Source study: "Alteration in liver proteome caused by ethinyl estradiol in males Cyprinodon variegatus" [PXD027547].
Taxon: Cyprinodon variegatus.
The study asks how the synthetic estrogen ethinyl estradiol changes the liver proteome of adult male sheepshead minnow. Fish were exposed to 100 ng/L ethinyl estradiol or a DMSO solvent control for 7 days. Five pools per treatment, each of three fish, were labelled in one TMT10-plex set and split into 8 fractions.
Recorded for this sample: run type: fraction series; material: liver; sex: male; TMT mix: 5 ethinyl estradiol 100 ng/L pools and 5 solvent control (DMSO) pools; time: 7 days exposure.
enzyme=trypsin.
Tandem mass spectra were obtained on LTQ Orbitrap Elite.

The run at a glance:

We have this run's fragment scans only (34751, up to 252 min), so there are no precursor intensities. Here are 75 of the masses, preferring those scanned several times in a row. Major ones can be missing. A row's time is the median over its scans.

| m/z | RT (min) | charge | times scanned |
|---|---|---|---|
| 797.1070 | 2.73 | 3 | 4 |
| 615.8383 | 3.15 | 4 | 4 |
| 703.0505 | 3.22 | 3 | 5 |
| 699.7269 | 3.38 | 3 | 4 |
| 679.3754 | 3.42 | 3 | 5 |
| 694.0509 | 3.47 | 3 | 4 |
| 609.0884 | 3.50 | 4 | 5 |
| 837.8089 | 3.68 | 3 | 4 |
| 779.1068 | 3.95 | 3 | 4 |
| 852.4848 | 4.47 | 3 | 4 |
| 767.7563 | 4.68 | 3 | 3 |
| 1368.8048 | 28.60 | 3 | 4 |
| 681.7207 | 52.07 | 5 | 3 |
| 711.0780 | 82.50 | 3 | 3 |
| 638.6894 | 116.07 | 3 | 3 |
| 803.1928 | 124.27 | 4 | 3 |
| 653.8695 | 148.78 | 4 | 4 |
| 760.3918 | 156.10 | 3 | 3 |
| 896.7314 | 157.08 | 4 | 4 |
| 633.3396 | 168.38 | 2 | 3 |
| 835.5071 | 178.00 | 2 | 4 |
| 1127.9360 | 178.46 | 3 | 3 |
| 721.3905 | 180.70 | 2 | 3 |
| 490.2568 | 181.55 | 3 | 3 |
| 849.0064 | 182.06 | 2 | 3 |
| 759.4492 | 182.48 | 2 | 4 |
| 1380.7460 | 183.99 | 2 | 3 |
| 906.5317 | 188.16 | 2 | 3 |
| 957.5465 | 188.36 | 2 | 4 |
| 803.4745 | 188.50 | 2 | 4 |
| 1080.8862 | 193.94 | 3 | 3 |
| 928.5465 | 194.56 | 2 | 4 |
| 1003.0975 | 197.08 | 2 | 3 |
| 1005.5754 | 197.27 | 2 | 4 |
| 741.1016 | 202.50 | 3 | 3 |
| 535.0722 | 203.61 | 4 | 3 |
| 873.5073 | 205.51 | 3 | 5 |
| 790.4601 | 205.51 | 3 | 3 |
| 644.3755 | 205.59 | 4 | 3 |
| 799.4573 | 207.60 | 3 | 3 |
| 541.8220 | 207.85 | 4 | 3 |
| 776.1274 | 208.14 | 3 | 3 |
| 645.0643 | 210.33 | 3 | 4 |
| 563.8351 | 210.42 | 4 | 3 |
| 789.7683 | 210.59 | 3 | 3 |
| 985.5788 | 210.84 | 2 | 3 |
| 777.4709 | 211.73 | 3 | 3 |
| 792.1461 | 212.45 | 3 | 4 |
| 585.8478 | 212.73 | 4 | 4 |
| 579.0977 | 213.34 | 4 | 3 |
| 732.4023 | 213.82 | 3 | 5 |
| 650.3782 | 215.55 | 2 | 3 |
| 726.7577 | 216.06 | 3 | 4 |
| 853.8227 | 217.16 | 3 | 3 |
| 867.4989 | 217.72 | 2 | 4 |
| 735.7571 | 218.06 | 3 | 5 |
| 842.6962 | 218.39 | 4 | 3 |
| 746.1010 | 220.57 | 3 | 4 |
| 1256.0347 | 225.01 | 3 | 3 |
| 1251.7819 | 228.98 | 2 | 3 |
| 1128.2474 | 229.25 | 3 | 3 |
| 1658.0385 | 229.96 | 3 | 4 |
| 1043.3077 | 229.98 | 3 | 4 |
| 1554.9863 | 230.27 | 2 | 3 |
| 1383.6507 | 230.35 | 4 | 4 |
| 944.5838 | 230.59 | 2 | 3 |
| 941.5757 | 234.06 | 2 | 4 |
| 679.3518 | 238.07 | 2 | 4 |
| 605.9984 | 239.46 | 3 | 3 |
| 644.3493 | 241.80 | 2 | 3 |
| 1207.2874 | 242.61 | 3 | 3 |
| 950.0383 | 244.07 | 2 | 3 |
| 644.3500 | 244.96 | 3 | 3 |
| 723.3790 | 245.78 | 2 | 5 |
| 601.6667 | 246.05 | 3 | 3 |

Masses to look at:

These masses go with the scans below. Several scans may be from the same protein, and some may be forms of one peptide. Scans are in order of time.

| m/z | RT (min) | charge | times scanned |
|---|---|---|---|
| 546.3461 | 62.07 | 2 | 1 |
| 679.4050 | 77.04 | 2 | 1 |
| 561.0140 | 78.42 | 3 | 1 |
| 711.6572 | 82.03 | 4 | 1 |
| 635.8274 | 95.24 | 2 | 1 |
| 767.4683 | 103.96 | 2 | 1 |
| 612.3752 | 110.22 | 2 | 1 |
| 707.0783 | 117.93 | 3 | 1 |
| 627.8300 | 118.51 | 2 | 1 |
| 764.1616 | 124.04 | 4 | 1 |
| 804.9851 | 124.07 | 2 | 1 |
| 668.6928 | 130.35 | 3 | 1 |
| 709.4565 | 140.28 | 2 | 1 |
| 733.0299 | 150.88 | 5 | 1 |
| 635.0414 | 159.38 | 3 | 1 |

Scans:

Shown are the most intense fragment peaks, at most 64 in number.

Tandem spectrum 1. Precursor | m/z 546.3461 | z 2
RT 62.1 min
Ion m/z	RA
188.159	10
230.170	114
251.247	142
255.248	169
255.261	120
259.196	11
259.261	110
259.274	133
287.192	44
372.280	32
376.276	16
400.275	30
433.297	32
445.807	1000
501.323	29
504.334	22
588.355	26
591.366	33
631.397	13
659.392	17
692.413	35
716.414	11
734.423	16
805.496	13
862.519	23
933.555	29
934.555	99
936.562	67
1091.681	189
Peak assignments: y1+ +K[TMT6plex] (376.276); y2+ +G (433.297); y3+ +A (504.334); y4+ +S (591.366); y5+ +T (692.413); y6+ +L (805.496); b1+ +[TMT6plex]-G (287.192); b2+ +L (400.275); b3+ +T (501.323); b4+ +S (588.355); b5+ +A (659.392); b6+ +G (716.414); a1+ (259.196); a2+ (372.280); a5+ (631.397); precursor+ (1091.681); intact tag (230.170)
Putative peptide: [TMT6plex]-GLTSAGK[TMT6plex] [90%]
Source protein: Ribosomal protein L15 (A0A3Q2CWI5)

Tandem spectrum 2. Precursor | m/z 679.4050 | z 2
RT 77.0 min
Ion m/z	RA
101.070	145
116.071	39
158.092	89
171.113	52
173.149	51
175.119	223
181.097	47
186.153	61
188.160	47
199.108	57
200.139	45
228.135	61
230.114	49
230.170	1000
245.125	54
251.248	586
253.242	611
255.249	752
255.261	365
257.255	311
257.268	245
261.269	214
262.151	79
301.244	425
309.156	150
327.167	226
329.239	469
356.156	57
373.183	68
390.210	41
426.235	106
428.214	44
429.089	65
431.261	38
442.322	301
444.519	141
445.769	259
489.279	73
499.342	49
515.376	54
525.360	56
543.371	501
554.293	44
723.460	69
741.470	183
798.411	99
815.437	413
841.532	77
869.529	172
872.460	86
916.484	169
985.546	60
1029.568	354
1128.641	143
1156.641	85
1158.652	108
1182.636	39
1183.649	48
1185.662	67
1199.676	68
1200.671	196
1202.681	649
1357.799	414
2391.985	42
Peak assignments: y1+ +R (175.119); y2+ +S (262.151); y3+ +Q (390.210); y4+ +V (489.279); y7+ +PTQ (815.437); y8+ +T (916.484); y9+ +L (1029.568); b1+ +[TMT6plex]-V (329.239); b2+ +L (442.322); b3+ +T (543.371); b5+ +PT (741.470); b6+ +Q (869.529); y1-NH3+ (158.092); y2-NH3+ (245.125); y3-NH3+ (373.183); y7-NH3+ (798.411); b3-H2O+ (525.360); b5-H2O+ (723.460); a1+ (301.244); a3+ (515.376); a6+ (841.532); precursor+ (1357.799); PTQ-H2O internal (309.156); PTQ internal (327.167); PTQV internal (426.235); TPTQ internal (428.214); PTQVQ internal (554.293); immonium Q (101.070); intact tag (230.170)
Putative peptide: [TMT6plex]-VLTPTQVQSR [99%]
Source protein: Phosphatidylethanolamine binding protein 1 (A0A3Q2D9X0)

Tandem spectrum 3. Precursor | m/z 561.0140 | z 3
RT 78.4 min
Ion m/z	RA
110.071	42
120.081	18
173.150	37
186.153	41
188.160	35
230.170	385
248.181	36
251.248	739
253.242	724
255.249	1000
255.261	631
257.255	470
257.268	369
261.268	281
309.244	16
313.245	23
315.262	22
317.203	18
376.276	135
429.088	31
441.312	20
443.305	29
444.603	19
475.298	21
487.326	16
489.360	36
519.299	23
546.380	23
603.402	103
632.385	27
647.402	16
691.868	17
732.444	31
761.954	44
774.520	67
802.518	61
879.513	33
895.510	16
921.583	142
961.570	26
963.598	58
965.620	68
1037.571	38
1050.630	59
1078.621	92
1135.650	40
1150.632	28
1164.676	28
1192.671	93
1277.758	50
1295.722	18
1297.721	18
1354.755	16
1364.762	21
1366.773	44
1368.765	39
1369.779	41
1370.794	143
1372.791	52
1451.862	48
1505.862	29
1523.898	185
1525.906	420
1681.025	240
Peak assignments: y1+ +K[TMT6plex] (376.276); y2+ +L (489.360); y3+ +G (546.380); y4+ +G (603.402); y5+ +E (732.444); y6+ +F (879.513); y8++ +GT (519.299); b4+ (802.518); b5++ +F (475.298); b6+ +E (1078.621); b7+ +G (1135.650); b8+ +G (1192.671); a4+ (774.520); a6+ (1050.630); a8+ (1164.676); precursor+ (1681.025); immonium F (120.081); intact tag (230.170)
Putative peptide: [TMT6plex]-GK[TMT6plex]GTFEGGLK[TMT6plex] [90%]
Source protein: Succinate--CoA ligase [ADP-forming] subunit beta, mitochondrial (SUCLA2, A0A3Q2DKI6)

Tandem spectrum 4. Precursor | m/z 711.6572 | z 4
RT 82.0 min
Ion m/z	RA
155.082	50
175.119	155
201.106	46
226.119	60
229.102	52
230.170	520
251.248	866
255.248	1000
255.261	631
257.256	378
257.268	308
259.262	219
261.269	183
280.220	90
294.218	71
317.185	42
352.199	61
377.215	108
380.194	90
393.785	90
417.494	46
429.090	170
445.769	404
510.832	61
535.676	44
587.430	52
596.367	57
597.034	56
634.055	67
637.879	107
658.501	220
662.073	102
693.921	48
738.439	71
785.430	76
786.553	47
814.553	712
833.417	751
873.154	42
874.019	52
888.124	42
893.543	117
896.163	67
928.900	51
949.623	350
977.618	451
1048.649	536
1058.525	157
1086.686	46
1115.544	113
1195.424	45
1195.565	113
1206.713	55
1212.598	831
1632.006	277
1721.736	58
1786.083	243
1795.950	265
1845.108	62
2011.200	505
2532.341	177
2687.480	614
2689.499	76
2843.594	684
Peak assignments: y1+ +R (175.119); y3+ +TT (377.215); y7+ (833.417); y9+ +PQ (1058.525); y10+ +G (1115.544); y11+ +P (1212.598); y12++ +K[TMT6plex] (785.430); y14+ +PE (1795.950); b1+ +[TMT6plex]-K[TMT6plex] (587.430); b1++ (294.218); b3+ +VQ (814.553); b4+ +Y (977.618); b5+ +A (1048.649); b7++ +PE (637.879); b8+ +K[TMT6plex] (1632.006); b10+ +PG (1786.083); b10++ (893.543); b12+ +PQ (2011.200); y11-NH3+ (1195.565); a2+ (658.501); a3+ (786.553); a4+ (949.623); precursor+ (2843.594); PG internal (155.082); PM-CO internal (201.106); PQ internal (226.119); PM internal (229.102); PGPQ internal (380.194); intact tag (230.170)
Putative peptide: [TMT6plex]-K[TMT6plex]VQYAPEK[TMT6plex]PGPQPMVETTR [99%]
Source protein: Arrestin, beta 2b (A0A3Q2DZC2)

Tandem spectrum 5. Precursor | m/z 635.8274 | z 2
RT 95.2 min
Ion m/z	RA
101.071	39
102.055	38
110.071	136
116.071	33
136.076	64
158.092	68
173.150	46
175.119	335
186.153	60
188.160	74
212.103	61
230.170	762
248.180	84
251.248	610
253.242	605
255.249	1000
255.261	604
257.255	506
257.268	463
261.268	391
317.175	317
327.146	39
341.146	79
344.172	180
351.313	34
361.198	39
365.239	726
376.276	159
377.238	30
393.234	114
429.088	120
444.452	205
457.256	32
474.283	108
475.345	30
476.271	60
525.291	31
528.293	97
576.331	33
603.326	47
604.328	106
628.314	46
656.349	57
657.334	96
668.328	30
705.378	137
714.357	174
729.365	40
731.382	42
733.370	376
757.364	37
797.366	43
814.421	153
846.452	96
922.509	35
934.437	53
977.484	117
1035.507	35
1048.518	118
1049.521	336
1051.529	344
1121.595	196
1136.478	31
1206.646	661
Peak assignments: y1+ +R (175.119); y2+ +W (361.198); y3+ +L (474.283); y4+ +E (603.326); y5+ +Q (731.382); b1+ +[TMT6plex]-Y (393.234); b3+ +M[Oxidation]Q (668.328); b4+ +E (797.366); y1-NH3+ (158.092); y2-NH3+ (344.172); y3-NH3+ (457.256); y5-NH3+ (714.357); y6-CH4SO+ (814.421); b2-CH4SO+ (476.271); b3-CH4SO+ (604.328); b4-CH4SO+ (733.370); b5-CH4SO+ (846.452); a1+ (365.239); immonium Q (101.071); immonium E (102.055); immonium Y (136.076); intact tag (230.170)
Putative peptide: [TMT6plex]-YM[Oxidation]QELWR [99%]
Source protein: Ribosomal protein L15 (A0A3Q2CWI5)

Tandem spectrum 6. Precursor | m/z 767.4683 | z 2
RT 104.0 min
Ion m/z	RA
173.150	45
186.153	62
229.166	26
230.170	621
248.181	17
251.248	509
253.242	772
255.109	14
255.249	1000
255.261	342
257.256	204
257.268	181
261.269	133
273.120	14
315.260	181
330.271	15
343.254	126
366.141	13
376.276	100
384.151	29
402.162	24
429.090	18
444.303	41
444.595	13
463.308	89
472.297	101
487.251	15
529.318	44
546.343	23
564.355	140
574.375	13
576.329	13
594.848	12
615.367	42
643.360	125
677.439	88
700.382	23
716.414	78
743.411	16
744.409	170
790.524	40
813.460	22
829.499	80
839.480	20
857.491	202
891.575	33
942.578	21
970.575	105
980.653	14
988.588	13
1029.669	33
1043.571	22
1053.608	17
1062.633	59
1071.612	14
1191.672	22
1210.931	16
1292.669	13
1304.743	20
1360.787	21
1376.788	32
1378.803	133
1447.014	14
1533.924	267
Peak assignments: y1+ +K[TMT6plex] (376.276); y2+ +S (463.308); y3+ +T (564.355); y4+ +I (677.439); y5+ +L (790.524); y6+ +T (891.575); y8+ +GN (1062.633); y9+ +E (1191.672); b1+ +[TMT6plex]-I (343.254); b2+ +E (472.297); b3+ +G (529.318); b4+ +N (643.360); b5+ +T (744.409); b6+ +L (857.491); b7+ +I (970.575); y3-H2O+ (546.343); y7-NH3+ (988.588); b6-H2O+ (839.480); b8-H2O+ (1053.608); a1+ (315.260); a2+ (444.303); a4+ (615.367); a5+ (716.414); a6+ (829.499); a7+ (942.578); precursor+ (1533.924); GNT-H2O internal (255.109); GNT internal (273.120); EGNT internal (402.162); intact tag (230.170)
Putative peptide: [TMT6plex]-IEGNTLITSK[TMT6plex] [99%]
Source protein: Saxitoxin and tetrodotoxin-binding protein 2-like (A0A3Q2C8W8)

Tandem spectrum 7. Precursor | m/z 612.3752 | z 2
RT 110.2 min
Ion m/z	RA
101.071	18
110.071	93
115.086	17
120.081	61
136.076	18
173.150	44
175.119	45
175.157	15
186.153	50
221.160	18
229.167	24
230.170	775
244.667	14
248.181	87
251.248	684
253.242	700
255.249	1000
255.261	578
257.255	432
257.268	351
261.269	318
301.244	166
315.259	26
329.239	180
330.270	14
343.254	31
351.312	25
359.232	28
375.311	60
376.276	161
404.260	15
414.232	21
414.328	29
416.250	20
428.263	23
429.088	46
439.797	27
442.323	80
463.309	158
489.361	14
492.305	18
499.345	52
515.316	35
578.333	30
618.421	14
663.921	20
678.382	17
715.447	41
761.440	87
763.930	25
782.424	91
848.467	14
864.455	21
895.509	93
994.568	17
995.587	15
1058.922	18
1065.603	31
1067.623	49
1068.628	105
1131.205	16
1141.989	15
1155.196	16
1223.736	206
Peak assignments: y1+ +K[TMT6plex] (376.276); y2+ +S (463.309); y3+ +D (578.333); y5+ +GF (782.424); y6+ +L (895.509); b1+ +[TMT6plex]-V (329.239); b2+ +L (442.323); b3+ +G (499.345); b5+ +FD (761.440); b6+ +S (848.467); a1+ (301.244); a2+ (414.328); precursor+ (1223.736); immonium F (120.081); intact tag (230.170)
Putative peptide: [TMT6plex]-VLGFDSK[TMT6plex] [98%]
Source protein: Delta(14)-sterol reductase LBR (A0A3Q2C6E0)

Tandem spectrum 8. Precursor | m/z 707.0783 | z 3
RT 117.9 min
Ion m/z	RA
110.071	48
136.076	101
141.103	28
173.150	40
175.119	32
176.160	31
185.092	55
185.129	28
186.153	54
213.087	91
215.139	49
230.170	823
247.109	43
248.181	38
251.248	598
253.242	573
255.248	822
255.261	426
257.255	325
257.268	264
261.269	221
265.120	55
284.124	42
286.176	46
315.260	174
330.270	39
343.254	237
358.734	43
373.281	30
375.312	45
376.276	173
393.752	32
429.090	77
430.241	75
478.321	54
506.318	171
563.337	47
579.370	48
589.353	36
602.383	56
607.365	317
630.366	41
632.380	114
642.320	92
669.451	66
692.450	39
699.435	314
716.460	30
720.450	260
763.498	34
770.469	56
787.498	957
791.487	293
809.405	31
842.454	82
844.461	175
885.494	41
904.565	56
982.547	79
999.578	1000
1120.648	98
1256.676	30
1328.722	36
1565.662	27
Peak assignments: y1+ +K[TMT6plex] (376.276); y4+ +PSR (716.460); y4++ (358.734); y5+ +A (787.498); y7+ +PD (999.578); b1+ +[TMT6plex]-L (343.254); b2+ +Y (506.318); b3+ +T (607.365); b4+ +L (720.450); b5+ +A (791.487); b6+ +L (904.565); b8+ +TD (1120.648); y3-NH3+ (602.383); y4-NH3+ (699.435); y5-NH3+ (770.469); y6-NH3+ (885.494); y7-NH3+ (982.547); b3-H2O+ (589.353); a1+ (315.260); a2+ (478.321); a3+ (579.370); a4+ (692.450); PS internal (185.092); LA internal (185.129); DP internal (213.087); TL internal (215.139); YT-H2O internal (247.109); YT internal (265.120); PDA internal (284.124); TLA internal (286.176); immonium Y (136.076); intact tag (230.170)
Putative peptide: [TMT6plex]-LYTLALTDPDAPSRK[TMT6plex] [99%]
Source protein: Phosphatidylethanolamine binding protein 1 (A0A3Q2D9X0)

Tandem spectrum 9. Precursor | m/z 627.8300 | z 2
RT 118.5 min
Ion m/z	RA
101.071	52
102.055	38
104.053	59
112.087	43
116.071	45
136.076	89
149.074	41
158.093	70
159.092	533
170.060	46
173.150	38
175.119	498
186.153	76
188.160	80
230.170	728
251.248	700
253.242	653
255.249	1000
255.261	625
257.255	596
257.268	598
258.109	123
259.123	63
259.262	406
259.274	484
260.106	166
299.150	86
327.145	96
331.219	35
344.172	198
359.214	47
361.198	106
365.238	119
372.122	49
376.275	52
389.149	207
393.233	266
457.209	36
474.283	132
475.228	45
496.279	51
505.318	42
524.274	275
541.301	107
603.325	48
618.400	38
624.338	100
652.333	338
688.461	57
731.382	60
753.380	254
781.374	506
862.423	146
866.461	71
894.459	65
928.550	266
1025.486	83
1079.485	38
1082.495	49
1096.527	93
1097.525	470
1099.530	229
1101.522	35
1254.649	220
Compared with scan 5, this peptide measures about 15.99 Da lighter. Recurring here: scan 5's b1+, y1+, y2+, y3+, y4+ and y5+. Shifted by that mass: scan 5's b3+ to 652.333, b4+ to 781.374.
Peak assignments: y1+ +R (175.119); y2+ +W (361.198); y3+ +L (474.283); y4+ +E (603.325); y5+ +Q (731.382); y6+ +M (862.423); b1+ +[TMT6plex]-Y (393.233); b2+ +M (524.274); b3+ +Q (652.333); b4+ +E (781.374); b5+ +L (894.459); y1-NH3+ (158.093); y2-NH3+ (344.172); a1+ (365.238); a2+ (496.279); a3+ (624.338); a4+ (753.380); a5+ (866.461); precursor+ (1254.649); MQE internal (389.149); immonium Q (101.071); immonium E (102.055); immonium M (104.053); immonium R-NH3 (112.087); immonium Y (136.076); immonium W (159.092); intact tag (230.170)
Putative peptide: [TMT6plex]-YMQELWR [99%]
Source protein: Ribosomal protein L15 (A0A3Q2CWI5)

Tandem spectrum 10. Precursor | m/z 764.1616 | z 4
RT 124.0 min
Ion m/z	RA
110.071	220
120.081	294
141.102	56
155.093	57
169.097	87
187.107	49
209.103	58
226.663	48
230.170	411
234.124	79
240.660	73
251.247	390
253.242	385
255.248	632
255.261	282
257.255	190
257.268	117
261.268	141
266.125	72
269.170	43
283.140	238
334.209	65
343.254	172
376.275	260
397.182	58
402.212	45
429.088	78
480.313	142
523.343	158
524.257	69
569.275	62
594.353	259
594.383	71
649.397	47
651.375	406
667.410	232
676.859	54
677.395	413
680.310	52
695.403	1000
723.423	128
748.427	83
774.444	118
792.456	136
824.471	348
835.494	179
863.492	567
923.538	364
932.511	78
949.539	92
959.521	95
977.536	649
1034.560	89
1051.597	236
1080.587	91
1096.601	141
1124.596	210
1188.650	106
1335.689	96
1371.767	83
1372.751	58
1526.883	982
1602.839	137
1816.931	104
Peak assignments: y1+ +K[TMT6plex] (376.275); y2+ +F (523.343); y3+ +A (594.383); y4+ +E (723.423); y5+ +T (824.471); y6+ +V (923.538); y7+ +Q (1051.597); y8+ +H (1188.650); y14+ (1602.839); y16+ +DV (1816.931); b1+ +[TMT6plex]-L (343.254); b2+ +H (480.313); b2++ (240.660); b3++ +G (269.170); b4+ +G (594.353); b5+ +T (695.403); b6+ +P (792.456); b7+ +A (863.492); b8+ +N (977.536); b9+ +F (1124.596); b11++ +LD (676.859); b5-H2O+ (677.395); b6-H2O+ (774.444); b8-H2O+ (959.521); b11-NH3+ (1335.689); a5+ (667.410); a7+ (835.494); a8+ (949.539); a9+ (1096.601); PA-CO internal (141.102); PA internal (169.097); AH internal (209.103); HQ internal (266.125); PAN internal (283.140); immonium H (110.071); immonium F (120.081); intact tag (230.170)
Putative peptide: [TMT6plex]-LHGGTPANFLDVGGGATAHQVTEAFK[TMT6plex] [99%]
Source protein: Succinate--CoA ligase [ADP-forming] subunit beta, mitochondrial (SUCLA2, A0A3Q2DKI6)

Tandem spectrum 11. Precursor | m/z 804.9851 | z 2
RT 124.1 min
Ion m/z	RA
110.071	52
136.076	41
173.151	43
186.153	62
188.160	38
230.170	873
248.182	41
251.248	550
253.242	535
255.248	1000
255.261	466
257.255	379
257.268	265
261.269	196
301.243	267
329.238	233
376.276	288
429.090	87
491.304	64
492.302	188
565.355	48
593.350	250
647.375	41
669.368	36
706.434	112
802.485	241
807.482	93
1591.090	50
Peak assignments: y1+ +K[TMT6plex] (376.276); y2+ +D (491.304); y5+ +PTL (802.485); b1+ +[TMT6plex]-V (329.238); b2+ +Y (492.302); b3+ +T (593.350); b4+ +L (706.434); b5+ +T (807.482); a1+ (301.243); a3+ (565.355); immonium Y (136.076); intact tag (230.170)
Putative peptide: [TMT6plex]-VYTLTPTLDK[TMT6plex] [99%]
Source protein: Arrestin, beta 2b (A0A3Q2DZC2)

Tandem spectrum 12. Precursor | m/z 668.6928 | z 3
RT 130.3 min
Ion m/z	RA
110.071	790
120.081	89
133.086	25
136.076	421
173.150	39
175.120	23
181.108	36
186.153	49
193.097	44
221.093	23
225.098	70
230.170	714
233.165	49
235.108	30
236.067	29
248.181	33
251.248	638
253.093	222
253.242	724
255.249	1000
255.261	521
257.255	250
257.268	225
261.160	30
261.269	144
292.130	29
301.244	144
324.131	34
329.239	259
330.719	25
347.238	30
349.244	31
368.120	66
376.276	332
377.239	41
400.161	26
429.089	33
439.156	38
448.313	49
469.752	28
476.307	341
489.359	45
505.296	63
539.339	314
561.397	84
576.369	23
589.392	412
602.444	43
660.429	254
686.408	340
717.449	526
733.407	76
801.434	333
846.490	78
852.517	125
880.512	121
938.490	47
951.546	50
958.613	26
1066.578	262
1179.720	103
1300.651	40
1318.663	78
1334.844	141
Peak assignments: y1+ +K[TMT6plex] (376.276); y2+ +Y (539.339); y3+ +F (686.408); y4+ +D (801.434); y5+ +H (938.490); y5++ (469.752); b1+ +[TMT6plex]-V (329.239); b2+ +F (476.307); b3+ +L (589.392); b4+ +A (660.429); b5+ +G (717.449); b6+ +Y (880.512); b7+ +A (951.546); b8+ +D (1066.578); b10+ +HD (1318.663); b10-H2O+ (1300.651); a1+ (301.244); a2+ (448.313); a3+ (561.397); a6+ (852.517); GY-CO internal (193.097); GY internal (221.093); DH-CO internal (225.098); FL-CO internal (233.165); YA internal (235.108); DH internal (253.093); FL internal (261.160); AGY internal (292.130); ADH internal (324.131); DHD internal (368.120); HDF internal (400.161); ADHD internal (439.156); immonium H (110.071); immonium F (120.081); immonium Y (136.076); intact tag (230.170)
Putative peptide: [TMT6plex]-VFLAGYADHDFYK[TMT6plex] [99%]
Source protein: Saxitoxin and tetrodotoxin-binding protein 2-like (A0A3Q2C8W8)

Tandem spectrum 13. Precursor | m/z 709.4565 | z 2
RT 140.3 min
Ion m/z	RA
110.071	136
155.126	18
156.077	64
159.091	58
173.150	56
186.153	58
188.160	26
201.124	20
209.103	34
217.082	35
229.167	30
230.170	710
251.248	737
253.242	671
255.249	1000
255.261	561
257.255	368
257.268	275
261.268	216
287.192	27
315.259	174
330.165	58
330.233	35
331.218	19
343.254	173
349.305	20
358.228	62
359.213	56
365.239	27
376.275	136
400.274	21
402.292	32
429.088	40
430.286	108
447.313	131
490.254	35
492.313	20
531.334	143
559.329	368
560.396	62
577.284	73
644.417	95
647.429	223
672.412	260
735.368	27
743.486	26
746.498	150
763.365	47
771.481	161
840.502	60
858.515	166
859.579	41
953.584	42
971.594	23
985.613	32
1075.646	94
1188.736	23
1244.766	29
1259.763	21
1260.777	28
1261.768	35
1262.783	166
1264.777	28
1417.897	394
Peak assignments: y1+ +K[TMT6plex] (376.275); y2+ +A (447.313); y3+ +L (560.396); y4+ +S (647.429); y5+ +V (746.498); y6+ +I (859.579); y8+ +SE (1075.646); b1+ +[TMT6plex]-L (343.254); b2+ +S (430.286); b3+ +E (559.329); b4+ +I (672.412); b5+ +V (771.481); b6+ +S (858.515); b7+ +L (971.594); y5-NH3++ (365.239); b6-H2O+ (840.502); b7-H2O+ (953.584); a1+ (315.259); a2+ (402.292); a3+ (531.334); a4+ (644.417); a5+ (743.486); precursor+ (1417.897); SEI internal (330.165); intact tag (230.170)
Putative peptide: [TMT6plex]-LSEIVSLAK[TMT6plex] [99%]
Source protein: Succinate--CoA ligase [ADP-forming] subunit beta, mitochondrial (SUCLA2, A0A3Q2DKI6)

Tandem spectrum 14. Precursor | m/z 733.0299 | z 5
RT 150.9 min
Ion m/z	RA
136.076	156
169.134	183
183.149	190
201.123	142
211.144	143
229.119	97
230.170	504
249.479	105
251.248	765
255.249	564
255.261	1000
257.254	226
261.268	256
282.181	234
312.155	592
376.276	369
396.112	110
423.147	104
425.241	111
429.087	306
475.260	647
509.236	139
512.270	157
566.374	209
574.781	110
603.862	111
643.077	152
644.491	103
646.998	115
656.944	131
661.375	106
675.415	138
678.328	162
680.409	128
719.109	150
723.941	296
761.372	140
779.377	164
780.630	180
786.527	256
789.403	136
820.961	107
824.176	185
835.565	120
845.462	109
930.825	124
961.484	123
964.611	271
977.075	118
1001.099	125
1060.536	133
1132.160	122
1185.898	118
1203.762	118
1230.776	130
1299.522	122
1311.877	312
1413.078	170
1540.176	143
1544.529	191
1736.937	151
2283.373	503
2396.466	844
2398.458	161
Peak assignments: y1+ +K[TMT6plex] (376.276); y5+ (786.527); y8+ +PAK[TMT6plex] (1311.877); y11+++ +EEK[TMT6plex] (643.077); y13+++ +EV (719.109); y14+ +Q (2283.373); y15+ +L (2396.466); b3+ +PVD (312.155); b4+ +L (425.241); b5+ +S (512.270); a2+ (169.134); PLA internal (282.181); intact tag (230.170)
Putative peptide: PVDLSQWTGPLALQEVEEK[TMT6plex]PAK[TMT6plex]PLTVK[TMT6plex] [90%]
Source protein: Phosphatidylethanolamine binding protein 1 (A0A3Q2D9X0)

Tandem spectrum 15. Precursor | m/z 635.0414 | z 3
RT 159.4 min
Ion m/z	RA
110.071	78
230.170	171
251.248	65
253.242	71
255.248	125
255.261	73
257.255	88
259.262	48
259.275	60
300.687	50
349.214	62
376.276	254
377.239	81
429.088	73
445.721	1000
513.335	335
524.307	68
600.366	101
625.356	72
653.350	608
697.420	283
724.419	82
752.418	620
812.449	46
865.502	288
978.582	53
Peak assignments: y1+ +K[TMT6plex] (376.276); y2+ +H (513.335); y3+ +S (600.366); y3++ (300.687); y4+ +P (697.420); y4++ (349.214); y5+ +D (812.449); b1+ +[TMT6plex]-F (377.239); b2+ +F (524.307); b3+ +E (653.350); b4+ +V (752.418); b5+ +I (865.502); b6+ +L (978.582); a3+ (625.356); a4+ (724.419); immonium H (110.071); intact tag (230.170)
Putative peptide: [TMT6plex]-FFEVILIDPSHK[TMT6plex] [99%]
Source protein: Ribosomal protein L15 (A0A3Q2CWI5)

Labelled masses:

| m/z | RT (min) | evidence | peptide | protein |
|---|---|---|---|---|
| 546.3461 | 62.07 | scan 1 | [TMT6plex]-GLTSAGK[TMT6plex] | Ribosomal protein L15 (A0A3Q2CWI5) |
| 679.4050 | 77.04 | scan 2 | [TMT6plex]-VLTPTQVQSR | Phosphatidylethanolamine binding protein 1 (A0A3Q2D9X0) |
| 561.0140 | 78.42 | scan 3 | [TMT6plex]-GK[TMT6plex]GTFEGGLK[TMT6plex] | SUCLA2 |
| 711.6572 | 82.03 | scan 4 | [TMT6plex]-K[TMT6plex]VQYAPEK[TMT6plex]PGPQPMVETTR | Arrestin, beta 2b (A0A3Q2DZC2) |
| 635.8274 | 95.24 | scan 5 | [TMT6plex]-YM[Oxidation]QELWR | Ribosomal protein L15 (A0A3Q2CWI5) |
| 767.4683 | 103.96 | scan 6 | [TMT6plex]-IEGNTLITSK[TMT6plex] | Saxitoxin and tetrodotoxin-binding protein 2-like (A0A3Q2C8W8) |
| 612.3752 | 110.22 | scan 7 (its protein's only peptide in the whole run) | [TMT6plex]-VLGFDSK[TMT6plex] | Delta(14)-sterol reductase LBR (A0A3Q2C6E0) (rests on one peptide) |
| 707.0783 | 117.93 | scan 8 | [TMT6plex]-LYTLALTDPDAPSRK[TMT6plex] | Phosphatidylethanolamine binding protein 1 (A0A3Q2D9X0) |
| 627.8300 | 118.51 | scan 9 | [TMT6plex]-YMQELWR | Ribosomal protein L15 (A0A3Q2CWI5) |
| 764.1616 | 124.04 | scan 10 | [TMT6plex]-LHGGTPANFLDVGGGATAHQVTEAFK[TMT6plex] | SUCLA2 |
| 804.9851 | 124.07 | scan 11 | [TMT6plex]-VYTLTPTLDK[TMT6plex] | Arrestin, beta 2b (A0A3Q2DZC2) |
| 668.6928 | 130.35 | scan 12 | [TMT6plex]-VFLAGYADHDFYK[TMT6plex] | Saxitoxin and tetrodotoxin-binding protein 2-like (A0A3Q2C8W8) |
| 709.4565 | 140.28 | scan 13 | [TMT6plex]-LSEIVSLAK[TMT6plex] | SUCLA2 |
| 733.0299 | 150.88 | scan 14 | PVDLSQWTGPLALQEVEEK[TMT6plex]PAK[TMT6plex]PLTVK[TMT6plex] | Phosphatidylethanolamine binding protein 1 (A0A3Q2D9X0) |
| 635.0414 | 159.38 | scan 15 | [TMT6plex]-FFEVILIDPSHK[TMT6plex] | Ribosomal protein L15 (A0A3Q2CWI5) |

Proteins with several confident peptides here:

- Scans 1, 5, 9 and 15: 3 peptides of Ribosomal protein L15 (A0A3Q2CWI5). These scans cover residues 6-12, 129-140 and 163-169 of its 204 residues.
- Scans 2, 8 and 14: 3 peptides of Phosphatidylethanolamine binding protein 1 (A0A3Q2D9X0). These scans cover residues 2-28, 40-49 and 63-77 of its 187 residues.
- Scans 3, 10 and 13: 3 peptides of Succinate--CoA ligase [ADP-forming] subunit beta, mitochondrial (SUCLA2, A0A3Q2DKI6). These scans cover residues 110-119, 340-365 and 446-454 of its 466 residues.
- Scans 4 and 11: 2 peptides of Arrestin, beta 2b (A0A3Q2DZC2). These scans cover residues 171-189 and 272-281 of its 407 residues.
- Scans 6 and 12: 2 peptides of Saxitoxin and tetrodotoxin-binding protein 2-like (A0A3Q2C8W8). These scans cover residues 45-57 and 101-110 of its 214 residues.